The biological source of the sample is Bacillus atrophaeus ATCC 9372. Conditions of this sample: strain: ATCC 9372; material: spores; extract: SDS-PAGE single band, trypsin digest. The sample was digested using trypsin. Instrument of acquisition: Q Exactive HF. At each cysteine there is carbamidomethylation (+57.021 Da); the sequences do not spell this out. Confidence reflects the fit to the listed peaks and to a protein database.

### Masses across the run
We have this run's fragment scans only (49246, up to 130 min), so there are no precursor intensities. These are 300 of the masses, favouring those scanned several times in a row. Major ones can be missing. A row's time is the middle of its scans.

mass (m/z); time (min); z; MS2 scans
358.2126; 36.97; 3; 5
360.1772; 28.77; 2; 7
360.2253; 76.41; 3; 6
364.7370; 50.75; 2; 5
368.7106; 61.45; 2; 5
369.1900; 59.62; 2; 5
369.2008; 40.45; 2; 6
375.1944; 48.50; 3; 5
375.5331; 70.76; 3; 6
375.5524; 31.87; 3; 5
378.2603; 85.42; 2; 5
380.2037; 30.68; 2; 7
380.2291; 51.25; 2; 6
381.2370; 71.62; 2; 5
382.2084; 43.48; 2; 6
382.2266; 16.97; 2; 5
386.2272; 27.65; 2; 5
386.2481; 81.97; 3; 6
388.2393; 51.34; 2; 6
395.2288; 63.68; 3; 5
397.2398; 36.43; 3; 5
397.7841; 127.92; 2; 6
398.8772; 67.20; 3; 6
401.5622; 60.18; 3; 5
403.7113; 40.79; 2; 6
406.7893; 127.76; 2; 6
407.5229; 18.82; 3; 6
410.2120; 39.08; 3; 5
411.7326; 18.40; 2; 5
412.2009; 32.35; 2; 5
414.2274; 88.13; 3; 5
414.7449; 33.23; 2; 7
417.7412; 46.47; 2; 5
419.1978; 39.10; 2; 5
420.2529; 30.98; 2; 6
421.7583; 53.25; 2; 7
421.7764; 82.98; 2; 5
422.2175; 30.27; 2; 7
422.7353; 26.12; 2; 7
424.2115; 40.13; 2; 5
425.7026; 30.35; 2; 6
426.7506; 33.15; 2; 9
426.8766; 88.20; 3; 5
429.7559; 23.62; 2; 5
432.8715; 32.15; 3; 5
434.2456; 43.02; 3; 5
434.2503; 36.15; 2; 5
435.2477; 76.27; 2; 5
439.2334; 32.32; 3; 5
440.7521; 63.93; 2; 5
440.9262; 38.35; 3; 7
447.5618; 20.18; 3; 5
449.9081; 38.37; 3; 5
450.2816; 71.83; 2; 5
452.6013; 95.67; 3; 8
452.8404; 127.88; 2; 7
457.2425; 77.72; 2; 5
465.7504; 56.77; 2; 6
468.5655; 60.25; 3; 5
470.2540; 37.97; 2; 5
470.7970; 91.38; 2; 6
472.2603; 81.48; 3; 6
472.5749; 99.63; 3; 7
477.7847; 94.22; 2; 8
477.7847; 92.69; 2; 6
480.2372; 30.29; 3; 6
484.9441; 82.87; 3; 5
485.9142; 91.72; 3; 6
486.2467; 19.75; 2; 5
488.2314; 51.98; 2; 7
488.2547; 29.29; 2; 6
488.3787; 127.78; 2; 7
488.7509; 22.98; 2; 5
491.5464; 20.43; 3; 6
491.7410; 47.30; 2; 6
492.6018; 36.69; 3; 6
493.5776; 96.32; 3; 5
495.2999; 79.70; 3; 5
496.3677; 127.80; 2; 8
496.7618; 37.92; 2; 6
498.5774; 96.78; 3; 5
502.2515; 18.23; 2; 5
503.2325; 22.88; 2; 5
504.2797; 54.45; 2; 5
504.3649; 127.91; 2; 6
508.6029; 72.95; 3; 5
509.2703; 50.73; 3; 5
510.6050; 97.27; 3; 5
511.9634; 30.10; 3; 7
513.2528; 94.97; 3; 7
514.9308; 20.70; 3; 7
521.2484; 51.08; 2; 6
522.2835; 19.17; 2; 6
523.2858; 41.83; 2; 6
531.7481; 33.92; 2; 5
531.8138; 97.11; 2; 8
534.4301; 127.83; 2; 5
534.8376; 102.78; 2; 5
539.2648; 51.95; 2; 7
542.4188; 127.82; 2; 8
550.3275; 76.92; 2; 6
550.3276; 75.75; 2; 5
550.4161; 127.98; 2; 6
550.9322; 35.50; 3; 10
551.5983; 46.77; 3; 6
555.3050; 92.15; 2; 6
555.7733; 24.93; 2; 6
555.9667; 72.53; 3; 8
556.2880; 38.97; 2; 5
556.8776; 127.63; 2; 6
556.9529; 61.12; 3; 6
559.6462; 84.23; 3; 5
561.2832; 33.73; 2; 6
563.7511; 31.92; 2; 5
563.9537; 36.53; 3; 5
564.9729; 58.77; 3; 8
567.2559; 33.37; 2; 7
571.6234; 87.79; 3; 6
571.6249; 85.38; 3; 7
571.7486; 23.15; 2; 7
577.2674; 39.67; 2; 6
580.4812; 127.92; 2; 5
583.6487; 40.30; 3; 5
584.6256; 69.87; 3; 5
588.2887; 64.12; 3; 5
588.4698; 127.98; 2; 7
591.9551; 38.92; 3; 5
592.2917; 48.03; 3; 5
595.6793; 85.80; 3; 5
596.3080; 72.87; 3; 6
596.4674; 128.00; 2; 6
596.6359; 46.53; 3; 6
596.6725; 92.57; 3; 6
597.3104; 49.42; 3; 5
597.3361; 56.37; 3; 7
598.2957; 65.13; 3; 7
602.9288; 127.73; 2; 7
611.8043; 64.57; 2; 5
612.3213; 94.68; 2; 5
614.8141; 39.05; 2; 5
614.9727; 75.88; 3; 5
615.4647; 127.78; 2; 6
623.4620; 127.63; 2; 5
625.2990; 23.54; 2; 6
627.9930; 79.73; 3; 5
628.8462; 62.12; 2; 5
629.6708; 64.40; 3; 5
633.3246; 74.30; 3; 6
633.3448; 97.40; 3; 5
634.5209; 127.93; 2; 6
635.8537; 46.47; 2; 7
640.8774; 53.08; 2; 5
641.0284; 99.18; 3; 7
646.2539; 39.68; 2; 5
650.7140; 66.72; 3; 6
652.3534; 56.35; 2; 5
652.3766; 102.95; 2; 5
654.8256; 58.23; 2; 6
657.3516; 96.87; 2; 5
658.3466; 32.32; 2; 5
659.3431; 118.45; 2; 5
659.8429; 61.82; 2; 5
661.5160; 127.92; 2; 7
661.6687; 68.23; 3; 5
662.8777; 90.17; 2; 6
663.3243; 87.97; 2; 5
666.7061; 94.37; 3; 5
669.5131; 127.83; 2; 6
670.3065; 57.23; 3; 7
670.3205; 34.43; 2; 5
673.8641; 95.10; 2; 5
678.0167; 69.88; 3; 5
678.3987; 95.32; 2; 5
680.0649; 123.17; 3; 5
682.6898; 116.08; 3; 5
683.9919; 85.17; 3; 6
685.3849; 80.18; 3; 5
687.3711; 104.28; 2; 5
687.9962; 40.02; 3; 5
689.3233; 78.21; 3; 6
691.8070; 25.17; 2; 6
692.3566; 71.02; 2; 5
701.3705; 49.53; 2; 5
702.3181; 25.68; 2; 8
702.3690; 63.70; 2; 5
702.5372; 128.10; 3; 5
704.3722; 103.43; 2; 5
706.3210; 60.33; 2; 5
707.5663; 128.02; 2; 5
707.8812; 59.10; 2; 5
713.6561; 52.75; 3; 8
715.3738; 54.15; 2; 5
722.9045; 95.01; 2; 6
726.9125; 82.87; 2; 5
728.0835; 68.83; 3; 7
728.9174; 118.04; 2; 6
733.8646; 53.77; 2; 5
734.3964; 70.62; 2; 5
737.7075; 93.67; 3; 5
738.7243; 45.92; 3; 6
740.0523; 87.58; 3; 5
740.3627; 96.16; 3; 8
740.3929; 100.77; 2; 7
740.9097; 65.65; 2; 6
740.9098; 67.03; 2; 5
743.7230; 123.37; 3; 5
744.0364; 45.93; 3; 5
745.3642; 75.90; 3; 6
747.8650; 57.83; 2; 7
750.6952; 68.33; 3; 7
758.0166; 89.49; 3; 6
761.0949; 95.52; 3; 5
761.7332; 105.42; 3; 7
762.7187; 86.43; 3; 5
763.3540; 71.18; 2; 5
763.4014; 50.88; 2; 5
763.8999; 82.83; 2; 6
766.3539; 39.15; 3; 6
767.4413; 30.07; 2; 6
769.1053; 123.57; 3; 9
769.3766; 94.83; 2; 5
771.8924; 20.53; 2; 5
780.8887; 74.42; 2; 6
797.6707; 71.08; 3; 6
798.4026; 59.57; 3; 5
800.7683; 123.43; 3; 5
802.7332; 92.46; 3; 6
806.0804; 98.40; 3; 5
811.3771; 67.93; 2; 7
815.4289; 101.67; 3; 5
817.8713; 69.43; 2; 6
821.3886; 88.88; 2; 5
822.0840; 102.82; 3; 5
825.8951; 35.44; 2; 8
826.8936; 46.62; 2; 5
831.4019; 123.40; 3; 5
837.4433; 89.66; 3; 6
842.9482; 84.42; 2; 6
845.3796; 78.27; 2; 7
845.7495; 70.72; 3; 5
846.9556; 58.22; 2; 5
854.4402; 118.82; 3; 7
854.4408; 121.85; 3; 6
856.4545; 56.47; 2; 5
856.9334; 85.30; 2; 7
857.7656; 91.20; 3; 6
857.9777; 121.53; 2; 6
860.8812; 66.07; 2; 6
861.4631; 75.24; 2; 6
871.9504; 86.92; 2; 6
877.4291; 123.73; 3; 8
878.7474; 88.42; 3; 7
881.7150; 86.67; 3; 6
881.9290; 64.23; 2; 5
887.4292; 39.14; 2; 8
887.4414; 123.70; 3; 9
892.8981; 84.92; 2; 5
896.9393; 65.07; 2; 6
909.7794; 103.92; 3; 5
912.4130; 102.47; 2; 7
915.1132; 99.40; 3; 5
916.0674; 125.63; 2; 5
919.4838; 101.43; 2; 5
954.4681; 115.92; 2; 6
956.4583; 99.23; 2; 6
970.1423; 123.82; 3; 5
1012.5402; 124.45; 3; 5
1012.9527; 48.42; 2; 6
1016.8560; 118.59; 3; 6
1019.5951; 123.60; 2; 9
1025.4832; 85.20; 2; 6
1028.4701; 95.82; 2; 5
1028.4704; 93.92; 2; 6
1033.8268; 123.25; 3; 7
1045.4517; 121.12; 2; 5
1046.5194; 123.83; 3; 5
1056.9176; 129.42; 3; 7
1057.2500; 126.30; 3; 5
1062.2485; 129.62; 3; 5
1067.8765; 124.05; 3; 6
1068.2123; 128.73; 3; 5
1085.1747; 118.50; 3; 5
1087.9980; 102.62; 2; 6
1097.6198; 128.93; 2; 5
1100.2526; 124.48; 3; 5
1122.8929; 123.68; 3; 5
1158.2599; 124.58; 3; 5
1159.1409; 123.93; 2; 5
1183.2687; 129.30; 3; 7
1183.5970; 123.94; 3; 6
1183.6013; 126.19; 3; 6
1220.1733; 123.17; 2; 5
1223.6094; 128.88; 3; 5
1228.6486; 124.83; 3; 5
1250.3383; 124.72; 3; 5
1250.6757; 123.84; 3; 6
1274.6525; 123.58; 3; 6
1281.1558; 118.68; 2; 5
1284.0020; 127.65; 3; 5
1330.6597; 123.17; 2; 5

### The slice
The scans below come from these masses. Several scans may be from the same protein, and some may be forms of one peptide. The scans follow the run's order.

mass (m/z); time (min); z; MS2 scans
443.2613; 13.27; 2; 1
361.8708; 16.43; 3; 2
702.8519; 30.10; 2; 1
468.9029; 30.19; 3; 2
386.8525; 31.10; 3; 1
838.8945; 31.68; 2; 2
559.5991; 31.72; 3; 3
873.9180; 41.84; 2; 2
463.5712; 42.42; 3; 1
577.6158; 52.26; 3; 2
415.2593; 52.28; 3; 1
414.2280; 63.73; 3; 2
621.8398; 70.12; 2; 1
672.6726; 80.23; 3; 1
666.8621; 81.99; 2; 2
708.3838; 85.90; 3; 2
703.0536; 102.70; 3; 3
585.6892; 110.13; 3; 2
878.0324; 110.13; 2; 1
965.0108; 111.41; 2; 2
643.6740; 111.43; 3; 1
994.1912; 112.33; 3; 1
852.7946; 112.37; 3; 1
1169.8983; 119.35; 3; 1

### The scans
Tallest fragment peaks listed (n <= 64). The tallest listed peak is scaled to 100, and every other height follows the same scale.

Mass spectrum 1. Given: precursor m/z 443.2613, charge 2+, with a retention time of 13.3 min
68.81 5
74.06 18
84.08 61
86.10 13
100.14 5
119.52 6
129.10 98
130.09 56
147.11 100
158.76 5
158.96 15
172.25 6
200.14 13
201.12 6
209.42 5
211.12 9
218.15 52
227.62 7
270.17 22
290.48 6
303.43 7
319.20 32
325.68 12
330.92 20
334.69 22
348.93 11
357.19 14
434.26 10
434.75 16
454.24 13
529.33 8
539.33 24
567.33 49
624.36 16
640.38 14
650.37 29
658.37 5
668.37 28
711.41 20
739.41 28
Labelled peaks:
74.06 → immonium T
84.08 → immonium K-NH3
86.10 → immonium L/I
129.10 → y1-H2O
130.09 → y1-NH3
147.11 → y1
200.14 → y2-H2O
201.12 → y2-NH3
211.12 → b2-NH3
218.15 → y2
227.62 → b4++
319.20 → y3
325.68 → b6-H2O++
334.69 → b6++
357.19 → b3
434.26 → parent-H2O++
434.75 → parent-NH3++
454.24 → b4
529.33 → y5
539.33 → a5
567.33 → b5
640.38 → a6
650.37 → b6-H2O
668.37 → b6
711.41 → a7
739.41 → b7
Ranking:
- AREPITAK: near certain

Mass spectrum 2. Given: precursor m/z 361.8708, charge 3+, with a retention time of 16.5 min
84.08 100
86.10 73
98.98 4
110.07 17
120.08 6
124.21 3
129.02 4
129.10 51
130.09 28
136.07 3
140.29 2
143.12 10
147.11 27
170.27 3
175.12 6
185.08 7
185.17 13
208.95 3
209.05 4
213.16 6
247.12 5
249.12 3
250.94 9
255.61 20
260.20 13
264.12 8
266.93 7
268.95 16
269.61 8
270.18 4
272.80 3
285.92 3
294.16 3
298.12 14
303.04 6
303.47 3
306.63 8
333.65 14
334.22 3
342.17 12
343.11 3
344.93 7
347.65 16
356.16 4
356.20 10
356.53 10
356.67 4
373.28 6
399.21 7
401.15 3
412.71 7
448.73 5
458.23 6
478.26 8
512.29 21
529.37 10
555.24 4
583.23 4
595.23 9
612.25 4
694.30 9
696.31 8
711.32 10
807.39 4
Labelled peaks:
84.08 → immonium K-NH3
86.10 → immonium L/I
110.07 → immonium H
129.10 → y1-H2O
130.09 → y1-NH3
147.11 → y1
185.17 → int VI-CO
213.16 → int VI
260.20 → y2
269.61 → b4-NH3++
270.18 → int GVI
294.16 → int HGV
298.12 → b5-NH3++
306.63 → b5++
347.65 → b6-NH3++
356.20 → parent-NH3+++
356.53 → parent-NH3+++ 13C
373.28 → y3
401.15 → b3-NH3
412.71 → b7++
478.26 → y8++
529.37 → y5
555.24 → b4
595.23 → b5-NH3
612.25 → b5
694.30 → b6-NH3
711.32 → b6
807.39 → b7-NH3
Ranking:
- KCEHGVILK: near certain

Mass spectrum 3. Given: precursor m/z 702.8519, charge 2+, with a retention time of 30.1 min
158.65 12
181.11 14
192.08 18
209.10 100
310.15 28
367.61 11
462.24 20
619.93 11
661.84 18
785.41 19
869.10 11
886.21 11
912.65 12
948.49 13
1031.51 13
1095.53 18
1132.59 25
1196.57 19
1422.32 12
Labelled peaks:
181.11 → a2
209.10 → b2
310.15 → b3
462.24 → y4
785.41 → y8-CH4SO
948.49 → y9
1095.53 → y10
Ranking:
- AHTFVTGQTPAM[Oxidation]K: very likely

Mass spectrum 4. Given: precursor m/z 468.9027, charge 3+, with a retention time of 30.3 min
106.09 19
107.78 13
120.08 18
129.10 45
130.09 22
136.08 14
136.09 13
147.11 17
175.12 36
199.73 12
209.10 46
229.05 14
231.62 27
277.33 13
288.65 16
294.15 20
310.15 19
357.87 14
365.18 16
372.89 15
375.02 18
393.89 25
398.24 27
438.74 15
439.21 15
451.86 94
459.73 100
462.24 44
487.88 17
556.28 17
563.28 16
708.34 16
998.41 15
The same neutral mass as scan 3, at another charge and at about the same time. Recurring here: scan 3's b2, b3 and y4.
Labelled peaks:
120.08 → immonium F
129.10 → y1-H2O
130.09 → y1-NH3
147.11 → y1
209.10 → b2
231.62 → y4++
294.15 → y2
310.15 → b3
398.24 → y4-CH4SO
439.21 → b4-H2O
462.24 → y4
556.28 → b5
563.28 → y5
Ranking:
- AHTFVTGQTPAM[Oxidation]K: near certain

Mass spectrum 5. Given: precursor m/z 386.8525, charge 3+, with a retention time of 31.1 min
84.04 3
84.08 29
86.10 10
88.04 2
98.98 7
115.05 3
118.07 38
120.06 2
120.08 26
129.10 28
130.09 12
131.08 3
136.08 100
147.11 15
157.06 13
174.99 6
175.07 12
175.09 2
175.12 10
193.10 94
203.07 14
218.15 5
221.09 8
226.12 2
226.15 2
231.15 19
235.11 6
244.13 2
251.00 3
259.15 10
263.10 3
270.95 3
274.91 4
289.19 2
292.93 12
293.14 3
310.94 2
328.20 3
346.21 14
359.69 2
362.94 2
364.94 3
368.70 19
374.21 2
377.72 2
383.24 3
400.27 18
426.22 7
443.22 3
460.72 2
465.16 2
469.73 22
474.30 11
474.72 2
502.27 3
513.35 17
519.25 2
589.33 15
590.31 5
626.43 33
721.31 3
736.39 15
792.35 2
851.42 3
Labelled peaks:
84.08 → immonium K-NH3
88.04 → immonium D
120.08 → immonium F
129.10 → y1-H2O
130.09 → y1-NH3
136.08 → immonium Y
147.11 → y1
175.07 → int SD-CO
193.10 → a2
203.07 → int SD
218.15 → y2
221.09 → b2
235.11 → int DF-CO
244.13 → int DK
263.10 → int DF
289.19 → y3
328.20 → y4-H2O
346.21 → y4
359.69 → y7-H2O++
368.70 → y7++
426.22 → y8++
460.72 → y9-H2O++
465.16 → int SDFD
469.73 → y9++
474.30 → y5
589.33 → y6
736.39 → y7
851.42 → y8
Ranking:
- GYSDFDKGAAK: near certain

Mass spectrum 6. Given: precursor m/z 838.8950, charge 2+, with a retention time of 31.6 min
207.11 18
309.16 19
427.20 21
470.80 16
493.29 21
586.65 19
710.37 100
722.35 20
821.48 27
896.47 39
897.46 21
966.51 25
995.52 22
Labelled peaks:
207.11 → a2
427.20 → y3
493.29 → int VQKH
896.47 → y7
995.52 → y8
Ranking:
- SFGCETVNVQKHDR: toss-up

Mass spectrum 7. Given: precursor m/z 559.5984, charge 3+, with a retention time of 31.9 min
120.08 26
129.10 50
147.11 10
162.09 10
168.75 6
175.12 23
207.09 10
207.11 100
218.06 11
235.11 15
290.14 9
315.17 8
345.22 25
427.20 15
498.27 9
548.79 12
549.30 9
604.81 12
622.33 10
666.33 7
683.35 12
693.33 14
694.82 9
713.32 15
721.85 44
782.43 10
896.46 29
Labelled peaks:
120.08 → immonium F
175.12 → y1
207.11 → a2
218.06 → int GC
235.11 → b2
290.14 → y2
315.17 → int TVN
427.20 → y3
498.27 → y8++
548.79 → y9++
666.33 → y5-NH3
683.35 → y5
693.33 → y11++
713.32 → y12-NH3++
721.85 → y12++
782.43 → y6
896.46 → y7
Ranking:
- SFGCETVNVQKHDR: near certain

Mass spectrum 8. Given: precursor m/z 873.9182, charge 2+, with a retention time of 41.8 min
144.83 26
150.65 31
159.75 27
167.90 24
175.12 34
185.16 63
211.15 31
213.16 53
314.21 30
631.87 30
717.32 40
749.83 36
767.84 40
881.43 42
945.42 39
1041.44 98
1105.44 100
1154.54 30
Labelled peaks:
175.12 → y1
185.16 → a2
213.16 → b2
314.21 → b3
717.32 → y12++
767.84 → y13++
881.43 → y8-CH4SO
945.42 → y8
1105.44 → y9
1154.54 → y10-CH4SO
Ranking:
- VITTNICGSDQHM[Oxidation]VR: very likely

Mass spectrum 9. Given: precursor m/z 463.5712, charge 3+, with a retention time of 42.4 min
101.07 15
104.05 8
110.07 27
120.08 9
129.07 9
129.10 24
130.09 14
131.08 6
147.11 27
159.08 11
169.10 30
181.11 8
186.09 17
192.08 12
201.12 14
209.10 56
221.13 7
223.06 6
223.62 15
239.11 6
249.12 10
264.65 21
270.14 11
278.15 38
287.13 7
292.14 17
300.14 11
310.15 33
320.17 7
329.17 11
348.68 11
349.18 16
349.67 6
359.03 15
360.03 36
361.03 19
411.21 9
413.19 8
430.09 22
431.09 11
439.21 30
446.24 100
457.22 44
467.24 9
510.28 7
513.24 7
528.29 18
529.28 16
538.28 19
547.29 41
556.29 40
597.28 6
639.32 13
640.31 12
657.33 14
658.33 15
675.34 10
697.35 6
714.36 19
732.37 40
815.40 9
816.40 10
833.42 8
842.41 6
Against scan 4, the neutral mass is about 15.99 Da lighter. Shared peaks include that scan's b2, b3, b5 and y1. Shifted by that mass, divided by the ion's charge: scan 4's y2 to 278.15, y4 to 446.24, y4++ to 223.62, y5 to 547.29.
Labelled peaks:
101.07 → immonium Q
104.05 → immonium M
110.07 → immonium H
120.08 → immonium F
129.10 → y1-H2O
130.09 → y1-NH3
131.08 → int TG-CO
147.11 → y1
159.08 → int TG
169.10 → int PA
181.11 → a2
186.09 → int GQ
201.12 → int VT
209.10 → b2
221.13 → int TF-CO
223.62 → y4++
239.11 → int HT
249.12 → int TF
270.14 → int TPA
278.15 → y2
287.13 → int TGQ
292.14 → b3-H2O
300.14 → int PAM
310.15 → b3
320.17 → b6-H2O++
329.17 → b6++
348.68 → b7-H2O++
439.21 → b4-H2O
446.24 → y4
457.22 → b4
528.29 → a5
529.28 → y5-H2O
538.28 → b5-H2O
547.29 → y5
556.29 → b5
639.32 → b6-H2O
657.33 → b6
658.33 → y6-NH3
714.36 → b7
732.37 → y7
815.40 → y8-H2O
833.42 → y8
842.41 → b8
Ranking:
- AHTFVTGQTPAMK: near certain

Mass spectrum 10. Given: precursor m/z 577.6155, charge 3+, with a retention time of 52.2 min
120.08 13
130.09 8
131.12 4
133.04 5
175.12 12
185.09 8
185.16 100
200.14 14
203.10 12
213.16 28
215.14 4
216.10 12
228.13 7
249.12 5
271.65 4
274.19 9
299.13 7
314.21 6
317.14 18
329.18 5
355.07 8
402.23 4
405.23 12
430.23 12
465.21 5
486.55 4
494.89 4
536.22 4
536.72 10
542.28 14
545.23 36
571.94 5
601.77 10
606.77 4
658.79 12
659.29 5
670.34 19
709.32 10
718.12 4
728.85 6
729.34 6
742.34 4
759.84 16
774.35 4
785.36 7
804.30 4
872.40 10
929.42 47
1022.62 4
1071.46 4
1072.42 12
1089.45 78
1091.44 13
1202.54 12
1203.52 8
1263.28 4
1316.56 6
Against scan 8, the neutral mass is about 16.00 Da lighter. The peaks in common include that scan's b2, b3 and y1. Shifted by that mass, divided by the ion's charge: that scan's y8 to 929.42, y9 to 1089.45, y12++ to 709.32, y13++ to 759.84.
Labelled peaks:
133.04 → immonium C(cam)
175.12 → y1
185.09 → int TT-H2O
185.16 → a2
200.14 → int NI-CO
203.10 → int TT
213.16 → b2
215.14 → int IT
216.10 → int TN
228.13 → int NI
271.65 → y4++
274.19 → y2
299.13 → int TTN-H2O
314.21 → b3
317.14 → int TTN
329.18 → int TNI
405.23 → y3
430.23 → int ITTN
465.21 → y8++
536.22 → y9-H2O++
536.72 → y9-NH3++
542.28 → y4
545.23 → y9++
571.94 → parent-NH3+++
601.77 → y10++
658.79 → y11++
670.34 → y5
709.32 → y12++
729.34 → b13++
759.84 → y13++
785.36 → y6
872.40 → y7
929.42 → y8
1072.42 → y9-NH3
1089.45 → y9
1202.54 → y10
1316.56 → y11
Ranking:
- VITTNICGSDQHMVR: near certain

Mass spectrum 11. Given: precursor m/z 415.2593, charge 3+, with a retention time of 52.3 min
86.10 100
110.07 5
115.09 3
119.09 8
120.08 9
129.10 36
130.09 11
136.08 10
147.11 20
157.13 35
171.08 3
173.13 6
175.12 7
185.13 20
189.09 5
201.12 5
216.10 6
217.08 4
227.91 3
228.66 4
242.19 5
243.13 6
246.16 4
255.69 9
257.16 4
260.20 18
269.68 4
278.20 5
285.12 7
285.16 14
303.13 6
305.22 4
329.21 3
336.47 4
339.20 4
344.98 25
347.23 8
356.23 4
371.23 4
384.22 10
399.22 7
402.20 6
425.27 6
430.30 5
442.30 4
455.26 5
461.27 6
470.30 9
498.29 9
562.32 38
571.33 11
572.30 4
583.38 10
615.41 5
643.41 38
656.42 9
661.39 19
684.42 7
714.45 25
Labelled peaks:
86.10 → immonium L/I
129.10 → y1-H2O
130.09 → y1-NH3
147.11 → y1
242.19 → b2
260.20 → y2
285.12 → int TNS-H2O
303.13 → int TNS
329.21 → y3-H2O
347.23 → y3
371.23 → b3
402.20 → int VTNS
461.27 → y4
470.30 → int KELV
562.32 → y5
583.38 → b5
661.39 → y6
Ranking:
- IKELVVTNSIK: near certain

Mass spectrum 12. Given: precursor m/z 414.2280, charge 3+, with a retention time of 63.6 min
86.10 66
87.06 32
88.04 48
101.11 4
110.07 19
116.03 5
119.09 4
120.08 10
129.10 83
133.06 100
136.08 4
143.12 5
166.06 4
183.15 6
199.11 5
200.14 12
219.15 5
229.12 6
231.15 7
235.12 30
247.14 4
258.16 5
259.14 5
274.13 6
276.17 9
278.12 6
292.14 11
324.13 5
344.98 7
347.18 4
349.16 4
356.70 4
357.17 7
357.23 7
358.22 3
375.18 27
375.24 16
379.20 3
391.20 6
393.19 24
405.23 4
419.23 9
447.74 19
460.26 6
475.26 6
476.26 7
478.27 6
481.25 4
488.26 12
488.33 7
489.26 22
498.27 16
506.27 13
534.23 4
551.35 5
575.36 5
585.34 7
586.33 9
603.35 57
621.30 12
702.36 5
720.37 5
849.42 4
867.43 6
Labelled peaks:
86.10 → immonium L/I
87.06 → immonium N
88.04 → immonium D
101.11 → a1
110.07 → immonium H
116.03 → y1-NH3
120.08 → immonium F
133.06 → y1
219.15 → int FV-CO
229.12 → y2-NH3
235.12 → int PH
247.14 → int FV
258.16 → b2-H2O
259.14 → b2-NH3
276.17 → b2
292.14 → int PHG
357.23 → b3-H2O
358.22 → b3-NH3
375.24 → b3
393.19 → int PHGT
419.23 → b7++
447.74 → b8++
488.33 → b4
489.26 → b9-H2O++
498.27 → b9++
506.27 → int PHGTL
585.34 → b5-H2O
586.33 → b5-NH3
603.35 → b5
621.30 → y6-NH3
849.42 → y8-NH3
Ranking:
- KFVIDPHGTLN: near certain

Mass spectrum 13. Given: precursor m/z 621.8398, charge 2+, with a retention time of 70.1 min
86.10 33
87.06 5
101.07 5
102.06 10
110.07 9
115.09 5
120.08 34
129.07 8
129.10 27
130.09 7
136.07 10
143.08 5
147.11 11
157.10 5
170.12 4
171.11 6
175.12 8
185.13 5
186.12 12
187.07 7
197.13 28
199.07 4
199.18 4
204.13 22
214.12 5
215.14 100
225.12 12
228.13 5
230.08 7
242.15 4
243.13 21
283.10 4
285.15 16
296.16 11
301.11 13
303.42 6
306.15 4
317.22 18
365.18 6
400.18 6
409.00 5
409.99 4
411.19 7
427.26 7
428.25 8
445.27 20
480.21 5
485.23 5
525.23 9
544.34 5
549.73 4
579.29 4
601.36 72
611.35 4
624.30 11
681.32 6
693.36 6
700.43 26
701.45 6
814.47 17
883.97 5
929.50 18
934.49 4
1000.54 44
Labelled peaks:
86.10 → immonium L/I
87.06 → immonium N
101.07 → immonium Q
102.06 → a1
129.10 → y1-H2O
130.09 → y1-NH3
147.11 → y1
157.10 → int VG
171.11 → int LG
185.13 → int IA
186.12 → y2-H2O
187.07 → int AD
204.13 → y2
214.12 → int NV
215.14 → a2
225.12 → b2-H2O
228.13 → int VQ
230.08 → int DN
242.15 → int QL
243.13 → b2
285.15 → int GVQ
296.16 → b3-H2O
301.11 → int ADN
317.22 → y3
400.18 → int ADNV
411.19 → b4-H2O
427.26 → y4-H2O
428.25 → y4-NH3
445.27 → y4
525.23 → b5-H2O
544.34 → y5
601.36 → y6
624.30 → b6-H2O
681.32 → b7-H2O
700.43 → y7
814.47 → y8
929.50 → y9
1000.54 → y10
Ranking:
- EIADNVGVQLGK: near certain

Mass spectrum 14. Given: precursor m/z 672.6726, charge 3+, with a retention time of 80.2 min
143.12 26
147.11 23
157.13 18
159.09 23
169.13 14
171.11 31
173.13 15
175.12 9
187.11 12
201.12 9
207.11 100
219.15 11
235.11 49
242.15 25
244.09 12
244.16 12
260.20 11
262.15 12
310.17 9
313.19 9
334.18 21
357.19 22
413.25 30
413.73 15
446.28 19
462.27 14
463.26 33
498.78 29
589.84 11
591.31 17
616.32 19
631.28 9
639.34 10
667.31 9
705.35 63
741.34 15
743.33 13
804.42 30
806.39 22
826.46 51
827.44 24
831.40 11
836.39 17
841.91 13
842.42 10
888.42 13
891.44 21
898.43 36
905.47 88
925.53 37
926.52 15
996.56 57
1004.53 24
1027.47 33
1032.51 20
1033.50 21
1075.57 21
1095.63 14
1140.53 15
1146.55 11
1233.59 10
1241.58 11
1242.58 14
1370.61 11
Labelled peaks:
147.11 → y1
207.11 → a2
235.11 → b2
310.17 → y2
313.19 → int AIQ
334.18 → b3
639.34 → y5
741.34 → y13-NH3++
806.39 → y14++
841.91 → y15++
891.44 → y16++
898.43 → y8
1027.47 → y9
1140.53 → y10
1241.58 → y11
1242.58 → y11 13C
1370.61 → y12
Ranking:
- SFVAIQETIEGSDSNKYK: very likely

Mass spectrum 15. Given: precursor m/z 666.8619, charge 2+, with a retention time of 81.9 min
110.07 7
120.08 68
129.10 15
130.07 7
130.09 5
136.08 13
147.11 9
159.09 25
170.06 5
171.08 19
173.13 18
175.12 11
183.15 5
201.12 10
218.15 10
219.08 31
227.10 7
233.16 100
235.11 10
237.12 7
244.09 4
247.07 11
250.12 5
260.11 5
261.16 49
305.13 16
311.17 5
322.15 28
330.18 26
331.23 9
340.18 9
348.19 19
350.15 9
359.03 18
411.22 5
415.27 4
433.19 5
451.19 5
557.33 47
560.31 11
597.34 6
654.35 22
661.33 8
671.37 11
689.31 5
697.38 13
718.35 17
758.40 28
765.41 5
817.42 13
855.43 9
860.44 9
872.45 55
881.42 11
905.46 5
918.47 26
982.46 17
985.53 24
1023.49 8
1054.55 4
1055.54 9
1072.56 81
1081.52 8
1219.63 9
Labelled peaks:
120.08 → immonium F
129.10 → y1-H2O
130.09 → y1-NH3
147.11 → y1
201.12 → y2-NH3
218.15 → y2
227.10 → int PE
233.16 → a2
235.11 → int FS
261.16 → b2
330.18 → b3-H2O
331.23 → y3
340.18 → int PEL
348.19 → b3
411.22 → int PELA
557.33 → y5
671.37 → y6
758.40 → y7
855.43 → b8-H2O
872.45 → y8
985.53 → y9
1054.55 → y10-H2O
1055.54 → y10-NH3
1072.56 → y10
1219.63 → y11
Ranking:
- IFSLNSNPELAK: near certain

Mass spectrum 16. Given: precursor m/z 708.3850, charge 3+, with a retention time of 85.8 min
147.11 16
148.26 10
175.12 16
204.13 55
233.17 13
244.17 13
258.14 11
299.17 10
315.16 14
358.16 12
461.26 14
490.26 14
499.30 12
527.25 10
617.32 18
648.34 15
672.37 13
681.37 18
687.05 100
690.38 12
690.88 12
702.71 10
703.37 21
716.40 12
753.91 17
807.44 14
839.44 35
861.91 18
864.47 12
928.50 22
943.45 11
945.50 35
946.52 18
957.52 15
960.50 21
Labelled peaks:
147.11 → y1
204.13 → y2
315.16 → y3-H2O
617.32 → y6
687.05 → parent-CH4SO+++
702.71 → parent-NH3+++
716.40 → y7
753.91 → b13++
839.44 → b15++
960.50 → b17++
Ranking:
- RPRPNVAEIM[Oxidation]NIVGNIEGK: very likely

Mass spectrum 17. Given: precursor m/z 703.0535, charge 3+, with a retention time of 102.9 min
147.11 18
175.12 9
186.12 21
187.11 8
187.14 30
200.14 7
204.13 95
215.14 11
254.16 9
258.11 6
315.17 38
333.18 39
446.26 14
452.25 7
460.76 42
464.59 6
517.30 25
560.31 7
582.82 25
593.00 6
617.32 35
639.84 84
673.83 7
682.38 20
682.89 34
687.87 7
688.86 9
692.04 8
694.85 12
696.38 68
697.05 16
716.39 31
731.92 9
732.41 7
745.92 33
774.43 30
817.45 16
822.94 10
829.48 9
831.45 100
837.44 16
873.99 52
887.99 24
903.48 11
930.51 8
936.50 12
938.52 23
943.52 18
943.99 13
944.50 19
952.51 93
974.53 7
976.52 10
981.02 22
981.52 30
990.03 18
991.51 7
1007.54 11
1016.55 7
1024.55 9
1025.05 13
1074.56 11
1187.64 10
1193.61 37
Compared with scan 16, this peptide measures about 15.99 Da lighter. Shared peaks include scan 16's y1, y2, y6 and y7. Moved by the same mass, divided by the ion's charge: that scan's b13++ to 745.92, b15++ to 831.45, b17++ to 952.51.
Labelled peaks:
147.11 → y1
186.12 → y2-H2O
187.11 → y2-NH3
204.13 → y2
254.16 → b2
315.17 → y3-H2O
333.18 → y3
446.26 → y4
452.25 → b8-NH3++
460.76 → b8++
517.30 → b9++
560.31 → y5
582.82 → b10++
617.32 → y6
639.84 → b11++
687.87 → b12-NH3++
696.38 → b12++
697.05 → parent-H2O+++
716.39 → y7
745.92 → b13++
774.43 → b14++
822.94 → b15-NH3++
829.48 → y8
831.45 → b15++
887.99 → b16++
903.48 → b8-NH3
943.52 → y9
952.51 → b17++
981.02 → b18++
981.52 → b18++ 13C
1074.56 → y10
1187.64 → y11
Ranking:
- RPRPNVAEIMNIVGNIEGK: near certain

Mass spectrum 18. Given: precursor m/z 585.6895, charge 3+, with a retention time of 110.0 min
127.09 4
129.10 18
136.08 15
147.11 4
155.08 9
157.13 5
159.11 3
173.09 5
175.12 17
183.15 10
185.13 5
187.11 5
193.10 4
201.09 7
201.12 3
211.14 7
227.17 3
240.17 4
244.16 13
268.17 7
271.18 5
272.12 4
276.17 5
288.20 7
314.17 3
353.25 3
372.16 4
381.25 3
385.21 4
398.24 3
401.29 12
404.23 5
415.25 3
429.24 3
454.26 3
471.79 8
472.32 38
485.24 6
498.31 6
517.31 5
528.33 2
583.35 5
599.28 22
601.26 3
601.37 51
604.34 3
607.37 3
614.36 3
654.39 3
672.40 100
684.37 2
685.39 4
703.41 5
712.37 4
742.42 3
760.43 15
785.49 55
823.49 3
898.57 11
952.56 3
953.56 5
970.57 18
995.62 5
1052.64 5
Labelled peaks:
127.09 → int GP-CO
155.08 → int GP
157.13 → int LA-CO
159.11 → int SV-CO
173.09 → int AE-CO
175.12 → y1
183.15 → int PL-CO
185.13 → int LA
187.11 → int SV
201.09 → int AE
201.12 → int LS
211.14 → int PL
227.17 → int LL
268.17 → int GPL
271.18 → y2-NH3
272.12 → int AEA
276.17 → b2
288.20 → y2
314.17 → int LAE
381.25 → int GPLL
385.21 → int LAEA
401.29 → y3
404.23 → b3
429.24 → b8++
472.32 → y4
498.31 → y9++
517.31 → b4
583.35 → y5-H2O
601.37 → y5
604.34 → b5
654.39 → y6-H2O
672.40 → y6
703.41 → b6
742.42 → b7-H2O
760.43 → b7
785.49 → y7
898.57 → y8
952.56 → b9-H2O
970.57 → b9
995.62 → y9
1052.64 → y10
Ranking:
- FKQLSVGPLLAEAIIR: near certain

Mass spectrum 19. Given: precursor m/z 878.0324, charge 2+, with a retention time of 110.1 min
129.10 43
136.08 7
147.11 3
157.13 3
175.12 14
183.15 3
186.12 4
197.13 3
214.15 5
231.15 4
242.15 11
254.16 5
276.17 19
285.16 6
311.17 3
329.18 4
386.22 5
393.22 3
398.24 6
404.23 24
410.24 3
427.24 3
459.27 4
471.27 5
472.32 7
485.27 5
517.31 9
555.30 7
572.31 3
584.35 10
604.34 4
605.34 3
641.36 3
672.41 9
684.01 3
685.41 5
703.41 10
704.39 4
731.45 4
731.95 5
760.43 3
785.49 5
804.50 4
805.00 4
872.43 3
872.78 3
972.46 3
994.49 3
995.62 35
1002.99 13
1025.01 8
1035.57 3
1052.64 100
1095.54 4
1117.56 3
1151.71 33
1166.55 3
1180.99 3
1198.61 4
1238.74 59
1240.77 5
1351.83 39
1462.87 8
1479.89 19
Same neutral mass as scan 18, in a different charge state and at about the same time. Recurring here: scan 18's b6, b7, y1, y4, y6, y7, y9 and y10.
Labelled peaks:
175.12 → y1
214.15 → int QL-CO
242.15 → int QL
276.17 → b2
311.17 → int QLS-H2O
329.18 → int QLS
386.22 → b3-H2O
404.23 → b3
472.32 → y4
517.31 → b4
584.35 → y5-NH3
604.34 → b5
672.41 → y6
685.41 → b6-H2O
703.41 → b6
731.45 → y14-H2O++
731.95 → y14-NH3++
760.43 → b7
785.49 → y7
804.50 → y15++
805.00 → y15++ 13C
995.62 → y9
1052.64 → y10
1151.71 → y11
1238.74 → y12
1351.83 → y13
1462.87 → y14-NH3
1479.89 → y14
Ranking:
- FKQLSVGPLLAEAIIR: near certain

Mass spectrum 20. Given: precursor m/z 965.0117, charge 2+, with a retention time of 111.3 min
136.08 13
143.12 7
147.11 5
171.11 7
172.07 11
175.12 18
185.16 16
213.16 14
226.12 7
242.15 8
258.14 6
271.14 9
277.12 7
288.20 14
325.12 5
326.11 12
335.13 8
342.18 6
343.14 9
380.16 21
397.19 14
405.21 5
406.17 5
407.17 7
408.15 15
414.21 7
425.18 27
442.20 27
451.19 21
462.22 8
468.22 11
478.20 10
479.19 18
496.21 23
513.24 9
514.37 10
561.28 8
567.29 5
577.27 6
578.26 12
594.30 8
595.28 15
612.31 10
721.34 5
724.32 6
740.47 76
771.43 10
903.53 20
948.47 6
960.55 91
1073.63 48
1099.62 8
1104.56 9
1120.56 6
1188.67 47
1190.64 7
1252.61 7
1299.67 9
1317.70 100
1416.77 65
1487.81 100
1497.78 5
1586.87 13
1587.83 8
Labelled peaks:
136.08 → immonium Y
143.12 → int VA-CO
171.11 → int VA
172.07 → b2
175.12 → y1
271.14 → int GNV
288.20 → y2
325.12 → b4-H2O
326.11 → b4-NH3
342.18 → int GNVA
343.14 → b4
414.21 → a5
425.18 → b5-NH3
442.20 → b5
496.21 → b6-NH3
513.24 → b6
514.37 → y4
594.30 → b7-H2O
595.28 → b7-NH3
612.31 → b7
724.32 → b8-NH3
740.47 → y6
903.53 → y7
960.55 → y8
1073.63 → y9
1188.67 → y10
1317.70 → y11
1416.77 → y12
1487.81 → y13
1586.87 → y14
Ranking:
- GNGNVAVEDIGYPELILR: near certain

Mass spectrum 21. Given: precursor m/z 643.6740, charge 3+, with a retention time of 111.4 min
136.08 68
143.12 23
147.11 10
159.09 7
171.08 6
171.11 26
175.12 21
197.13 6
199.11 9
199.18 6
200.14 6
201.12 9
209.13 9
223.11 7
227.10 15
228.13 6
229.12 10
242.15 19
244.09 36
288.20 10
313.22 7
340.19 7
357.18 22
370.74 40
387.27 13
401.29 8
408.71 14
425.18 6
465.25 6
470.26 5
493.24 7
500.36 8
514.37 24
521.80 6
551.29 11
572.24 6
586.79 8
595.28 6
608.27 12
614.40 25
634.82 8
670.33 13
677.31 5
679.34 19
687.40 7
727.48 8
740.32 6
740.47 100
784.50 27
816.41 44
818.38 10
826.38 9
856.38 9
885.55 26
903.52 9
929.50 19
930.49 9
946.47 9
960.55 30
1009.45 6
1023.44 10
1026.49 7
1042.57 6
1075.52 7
Same neutral mass as scan 20, in a different charge state and at about the same time. Recurring here: scan 20's y1, y2, y4, y6, y7 and y8.
Labelled peaks:
136.08 → immonium Y
175.12 → y1
288.20 → y2
340.19 → int PEL
370.74 → y6++
401.29 → y3
425.18 → b5-NH3
514.37 → y4
595.28 → b7-NH3
740.47 → y6
856.38 → b9
903.52 → y7
960.55 → y8
1009.45 → b11-NH3
1026.49 → b11
Ranking:
- GNGNVAVEDIGYPELILR: very likely
Likely interfering peptide: VAAVEAEGDAQTGINIVLR (3+), giving b2 171.11, b3 242.15, y3 387.27, b5 470.26, y4 500.36, y5 614.40, y6 727.48, y7 784.50, y8 885.55

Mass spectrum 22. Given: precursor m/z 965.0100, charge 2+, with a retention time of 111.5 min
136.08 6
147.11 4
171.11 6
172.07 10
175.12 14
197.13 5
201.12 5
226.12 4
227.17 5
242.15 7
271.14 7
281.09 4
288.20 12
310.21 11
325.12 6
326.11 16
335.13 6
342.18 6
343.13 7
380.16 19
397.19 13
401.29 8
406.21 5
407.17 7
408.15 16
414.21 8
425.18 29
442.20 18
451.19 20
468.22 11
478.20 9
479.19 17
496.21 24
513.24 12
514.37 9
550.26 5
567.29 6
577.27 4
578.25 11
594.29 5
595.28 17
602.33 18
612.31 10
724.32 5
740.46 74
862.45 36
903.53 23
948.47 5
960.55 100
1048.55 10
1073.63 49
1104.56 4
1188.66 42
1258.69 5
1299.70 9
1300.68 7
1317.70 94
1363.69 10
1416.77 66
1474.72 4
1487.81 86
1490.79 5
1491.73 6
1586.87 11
The same precursor as scan 20 and at about the same time. Shared peaks include that scan's y7, y8, y9, y10, y11, y12, y13 and y14.
Labelled peaks:
136.08 → immonium Y
171.11 → int VA
172.07 → b2
175.12 → y1
227.17 → int LI
271.14 → int GNV
288.20 → y2
325.12 → b4-H2O
326.11 → b4-NH3
342.18 → int GNVA
343.13 → b4
401.29 → y3
414.21 → a5
425.18 → b5-NH3
442.20 → b5
496.21 → b6-NH3
513.24 → b6
514.37 → y4
594.29 → b7-H2O
595.28 → b7-NH3
612.31 → b7
724.32 → b8-NH3
740.46 → y6
903.53 → y7
960.55 → y8
1073.63 → y9
1188.66 → y10
1299.70 → y11-H2O
1300.68 → y11-NH3
1317.70 → y11
1416.77 → y12
1487.81 → y13
1586.87 → y14
Ranking:
- GNGNVAVEDIGYPELILR: near certain

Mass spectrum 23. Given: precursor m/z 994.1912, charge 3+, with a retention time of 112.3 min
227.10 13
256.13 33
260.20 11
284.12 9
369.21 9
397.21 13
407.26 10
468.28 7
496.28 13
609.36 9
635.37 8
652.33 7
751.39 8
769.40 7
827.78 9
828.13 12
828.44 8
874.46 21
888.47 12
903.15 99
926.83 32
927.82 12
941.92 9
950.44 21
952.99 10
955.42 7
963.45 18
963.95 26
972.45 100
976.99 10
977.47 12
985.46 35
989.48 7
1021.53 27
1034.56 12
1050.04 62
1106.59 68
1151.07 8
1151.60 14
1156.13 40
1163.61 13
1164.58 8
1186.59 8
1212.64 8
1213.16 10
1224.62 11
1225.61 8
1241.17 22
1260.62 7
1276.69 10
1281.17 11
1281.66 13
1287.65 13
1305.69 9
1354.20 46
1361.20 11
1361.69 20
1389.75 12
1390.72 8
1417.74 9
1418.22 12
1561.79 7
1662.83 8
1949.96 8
Labelled peaks:
227.10 → int PE
256.13 → b3-H2O
260.20 → y2
284.12 → int PEG
397.21 → int PEGL
407.26 → y3
496.28 → int PEGLV
609.36 → int PEGLVL
635.37 → y5
652.33 → b7-H2O
751.39 → b8-H2O
769.40 → b8
888.47 → y16++
903.15 → y25+++
926.83 → y26+++
952.99 → y17++
1021.53 → y18++
1034.56 → y9
1050.04 → y19++
1106.59 → y20++
1156.13 → y21++
1163.61 → y10
1164.58 → b23-H2O++
1212.64 → y22++
1241.17 → y23++
1276.69 → y11
1287.65 → b25++
1305.69 → y24++
1354.20 → y25++
1361.20 → b26++
1361.69 → b26++ 13C
1389.75 → y26++
1417.74 → b27++
Ranking:
- TTAPEGLVLGHEITGEVIEAGRDVEFIK: near certain

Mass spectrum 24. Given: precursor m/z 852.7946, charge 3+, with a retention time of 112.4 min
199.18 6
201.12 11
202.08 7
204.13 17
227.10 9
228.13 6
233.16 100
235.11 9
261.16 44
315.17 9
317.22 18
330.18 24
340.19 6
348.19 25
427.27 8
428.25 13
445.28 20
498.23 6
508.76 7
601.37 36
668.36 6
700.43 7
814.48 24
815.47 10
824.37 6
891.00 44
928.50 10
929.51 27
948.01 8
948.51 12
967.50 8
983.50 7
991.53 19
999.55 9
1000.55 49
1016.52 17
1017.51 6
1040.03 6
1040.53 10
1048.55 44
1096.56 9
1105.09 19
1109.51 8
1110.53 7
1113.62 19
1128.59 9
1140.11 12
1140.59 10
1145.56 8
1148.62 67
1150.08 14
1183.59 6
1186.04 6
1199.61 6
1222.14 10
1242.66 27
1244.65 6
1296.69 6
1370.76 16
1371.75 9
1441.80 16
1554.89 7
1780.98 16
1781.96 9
Relative to scan 15, the neutral mass is about 1223.65 Da heavier. Recurring here: scan 15's b2 and b3. Moved by the same mass: that scan's y1 to 1370.76 (y13 here), y2 to 1441.80 (y14 here), y3 to 1554.89 (y15 here), y5 to 1780.98 (y17 here).
Labelled peaks:
201.12 → int SL
202.08 → int NS
204.13 → y2
227.10 → int PE
228.13 → int LN
233.16 → a2
235.11 → int FS
261.16 → b2
315.17 → int SLN
317.22 → y3
330.18 → b3-H2O
340.19 → int PEL
348.19 → b3
427.27 → y4-H2O
428.25 → y4-NH3
445.28 → y4
601.37 → y6
668.36 → int PELAKE
700.43 → y7
814.48 → y8
891.00 → y17++
929.51 → y9
948.01 → y18++
948.51 → y18++ 13C
983.50 → y10-NH3
991.53 → y19++
1000.55 → y10
1040.03 → y20-NH3++
1040.53 → y20-NH3++ 13C
1048.55 → y20++
1096.56 → y21-NH3++
1105.09 → y21++
1113.62 → y11
1140.11 → y22-NH3++
1148.62 → y22++
1222.14 → y23++
1242.66 → y12
1296.69 → b12-H2O
1370.76 → y13
1441.80 → y14
1554.89 → y15
1780.98 → y17
Ranking:
- IFSLNSNPELAKEIADNVGVQLGK: near certain

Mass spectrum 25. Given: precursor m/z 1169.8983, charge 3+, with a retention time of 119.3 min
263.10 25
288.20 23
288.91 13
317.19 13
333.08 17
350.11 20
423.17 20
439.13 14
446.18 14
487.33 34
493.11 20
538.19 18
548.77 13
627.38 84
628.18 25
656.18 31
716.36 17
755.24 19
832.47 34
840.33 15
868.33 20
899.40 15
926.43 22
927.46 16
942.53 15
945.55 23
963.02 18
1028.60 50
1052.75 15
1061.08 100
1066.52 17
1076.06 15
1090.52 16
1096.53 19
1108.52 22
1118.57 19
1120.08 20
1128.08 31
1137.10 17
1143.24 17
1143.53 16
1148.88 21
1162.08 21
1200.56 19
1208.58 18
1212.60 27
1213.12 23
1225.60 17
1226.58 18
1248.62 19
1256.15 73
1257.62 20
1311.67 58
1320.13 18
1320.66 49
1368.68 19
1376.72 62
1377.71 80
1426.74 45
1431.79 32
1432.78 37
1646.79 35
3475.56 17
Labelled peaks:
333.08 → b3
423.17 → int CYV
439.13 → int DCY
487.33 → y4
493.11 → b4
656.18 → b5
755.24 → b6
832.47 → y7
840.33 → a7
868.33 → b7
945.55 → y8
963.02 → y16++
1061.08 → y18++
1118.57 → y19++
1256.15 → y22++
1311.67 → y23-NH3++
1376.72 → y24++
1431.79 → y12
Ranking:
- GCDCYVIQSTSDPVNEHIMELLIMVDALKR at M+1: very likely
- GCDCYVIQ[Deamidated]STSDPVNEHIMELLIMVDALKR: long shot
Either deamidation, or the instrument picked a heavier isotope.

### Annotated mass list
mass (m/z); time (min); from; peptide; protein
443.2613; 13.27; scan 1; AREPITAK; prs
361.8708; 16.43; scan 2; KCEHGVILK; Dehydrogenase (A0ABM5M369)
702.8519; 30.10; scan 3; AHTFVTGQTPAM[Oxidation]K; Dehydrogenase (A0ABM5M369)
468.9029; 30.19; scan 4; AHTFVTGQTPAM[Oxidation]K; Dehydrogenase (A0ABM5M369)
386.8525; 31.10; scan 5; GYSDFDKGAAK; Dehydrogenase (A0ABM5M369)
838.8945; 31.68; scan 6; SFGCETVNVQKHDR (uncertain); Dehydrogenase (A0ABM5M369), if the peptide is right
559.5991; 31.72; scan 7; SFGCETVNVQKHDR; Dehydrogenase (A0ABM5M369)
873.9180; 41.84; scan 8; VITTNICGSDQHM[Oxidation]VR; Dehydrogenase (A0ABM5M369)
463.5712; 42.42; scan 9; AHTFVTGQTPAMK; Dehydrogenase (A0ABM5M369)
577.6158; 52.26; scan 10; VITTNICGSDQHMVR; Dehydrogenase (A0ABM5M369)
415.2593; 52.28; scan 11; IKELVVTNSIK; prs
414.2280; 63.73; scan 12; KFVIDPHGTLN; Dehydrogenase (A0ABM5M369)
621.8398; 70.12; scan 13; EIADNVGVQLGK; prs
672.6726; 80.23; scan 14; SFVAIQETIEGSDSNKYK; Factor required for cytochrome c synthesis (A0ABM5LYL7)
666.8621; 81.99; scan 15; IFSLNSNPELAK; prs
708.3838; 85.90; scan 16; RPRPNVAEIM[Oxidation]NIVGNIEGK; prs
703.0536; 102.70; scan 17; RPRPNVAEIMNIVGNIEGK; prs
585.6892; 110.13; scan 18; FKQLSVGPLLAEAIIR; prs
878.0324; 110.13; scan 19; FKQLSVGPLLAEAIIR; prs
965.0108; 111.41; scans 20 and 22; GNGNVAVEDIGYPELILR; Dehydrogenase (A0ABM5M369)
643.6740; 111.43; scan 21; GNGNVAVEDIGYPELILR; Dehydrogenase (A0ABM5M369)
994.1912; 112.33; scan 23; TTAPEGLVLGHEITGEVIEAGRDVEFIK; Dehydrogenase (A0ABM5M369)
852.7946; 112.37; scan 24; IFSLNSNPELAKEIADNVGVQLGK; prs
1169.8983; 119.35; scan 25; GCDCYVIQSTSDPVNEHIMELLIMVDALKR at M+1; prs

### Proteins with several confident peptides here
- Scans 1, 11, 13, 15, 16, 17, 18, 19, 24 and 25: 8 peptides of Ribose-phosphate pyrophosphokinase (prs, A0ABM5M3B0). These scans cover residues 12-35, 56-85, 109-116, 200-218, 270-280 and 290-305 of its 317 residues.
- Scans 2, 3, 4, 5, 7, 8, 9, 10, 12, 20, 21, 22 and 23: 8 peptides of Dehydrogenase (BATR1942_18190, A0ABM5M369). These scans cover residues 11-28, 41-64, 67-94, 238-251, 337-349 and 382-403 of its 403 residues. Scan 6 may belong here too.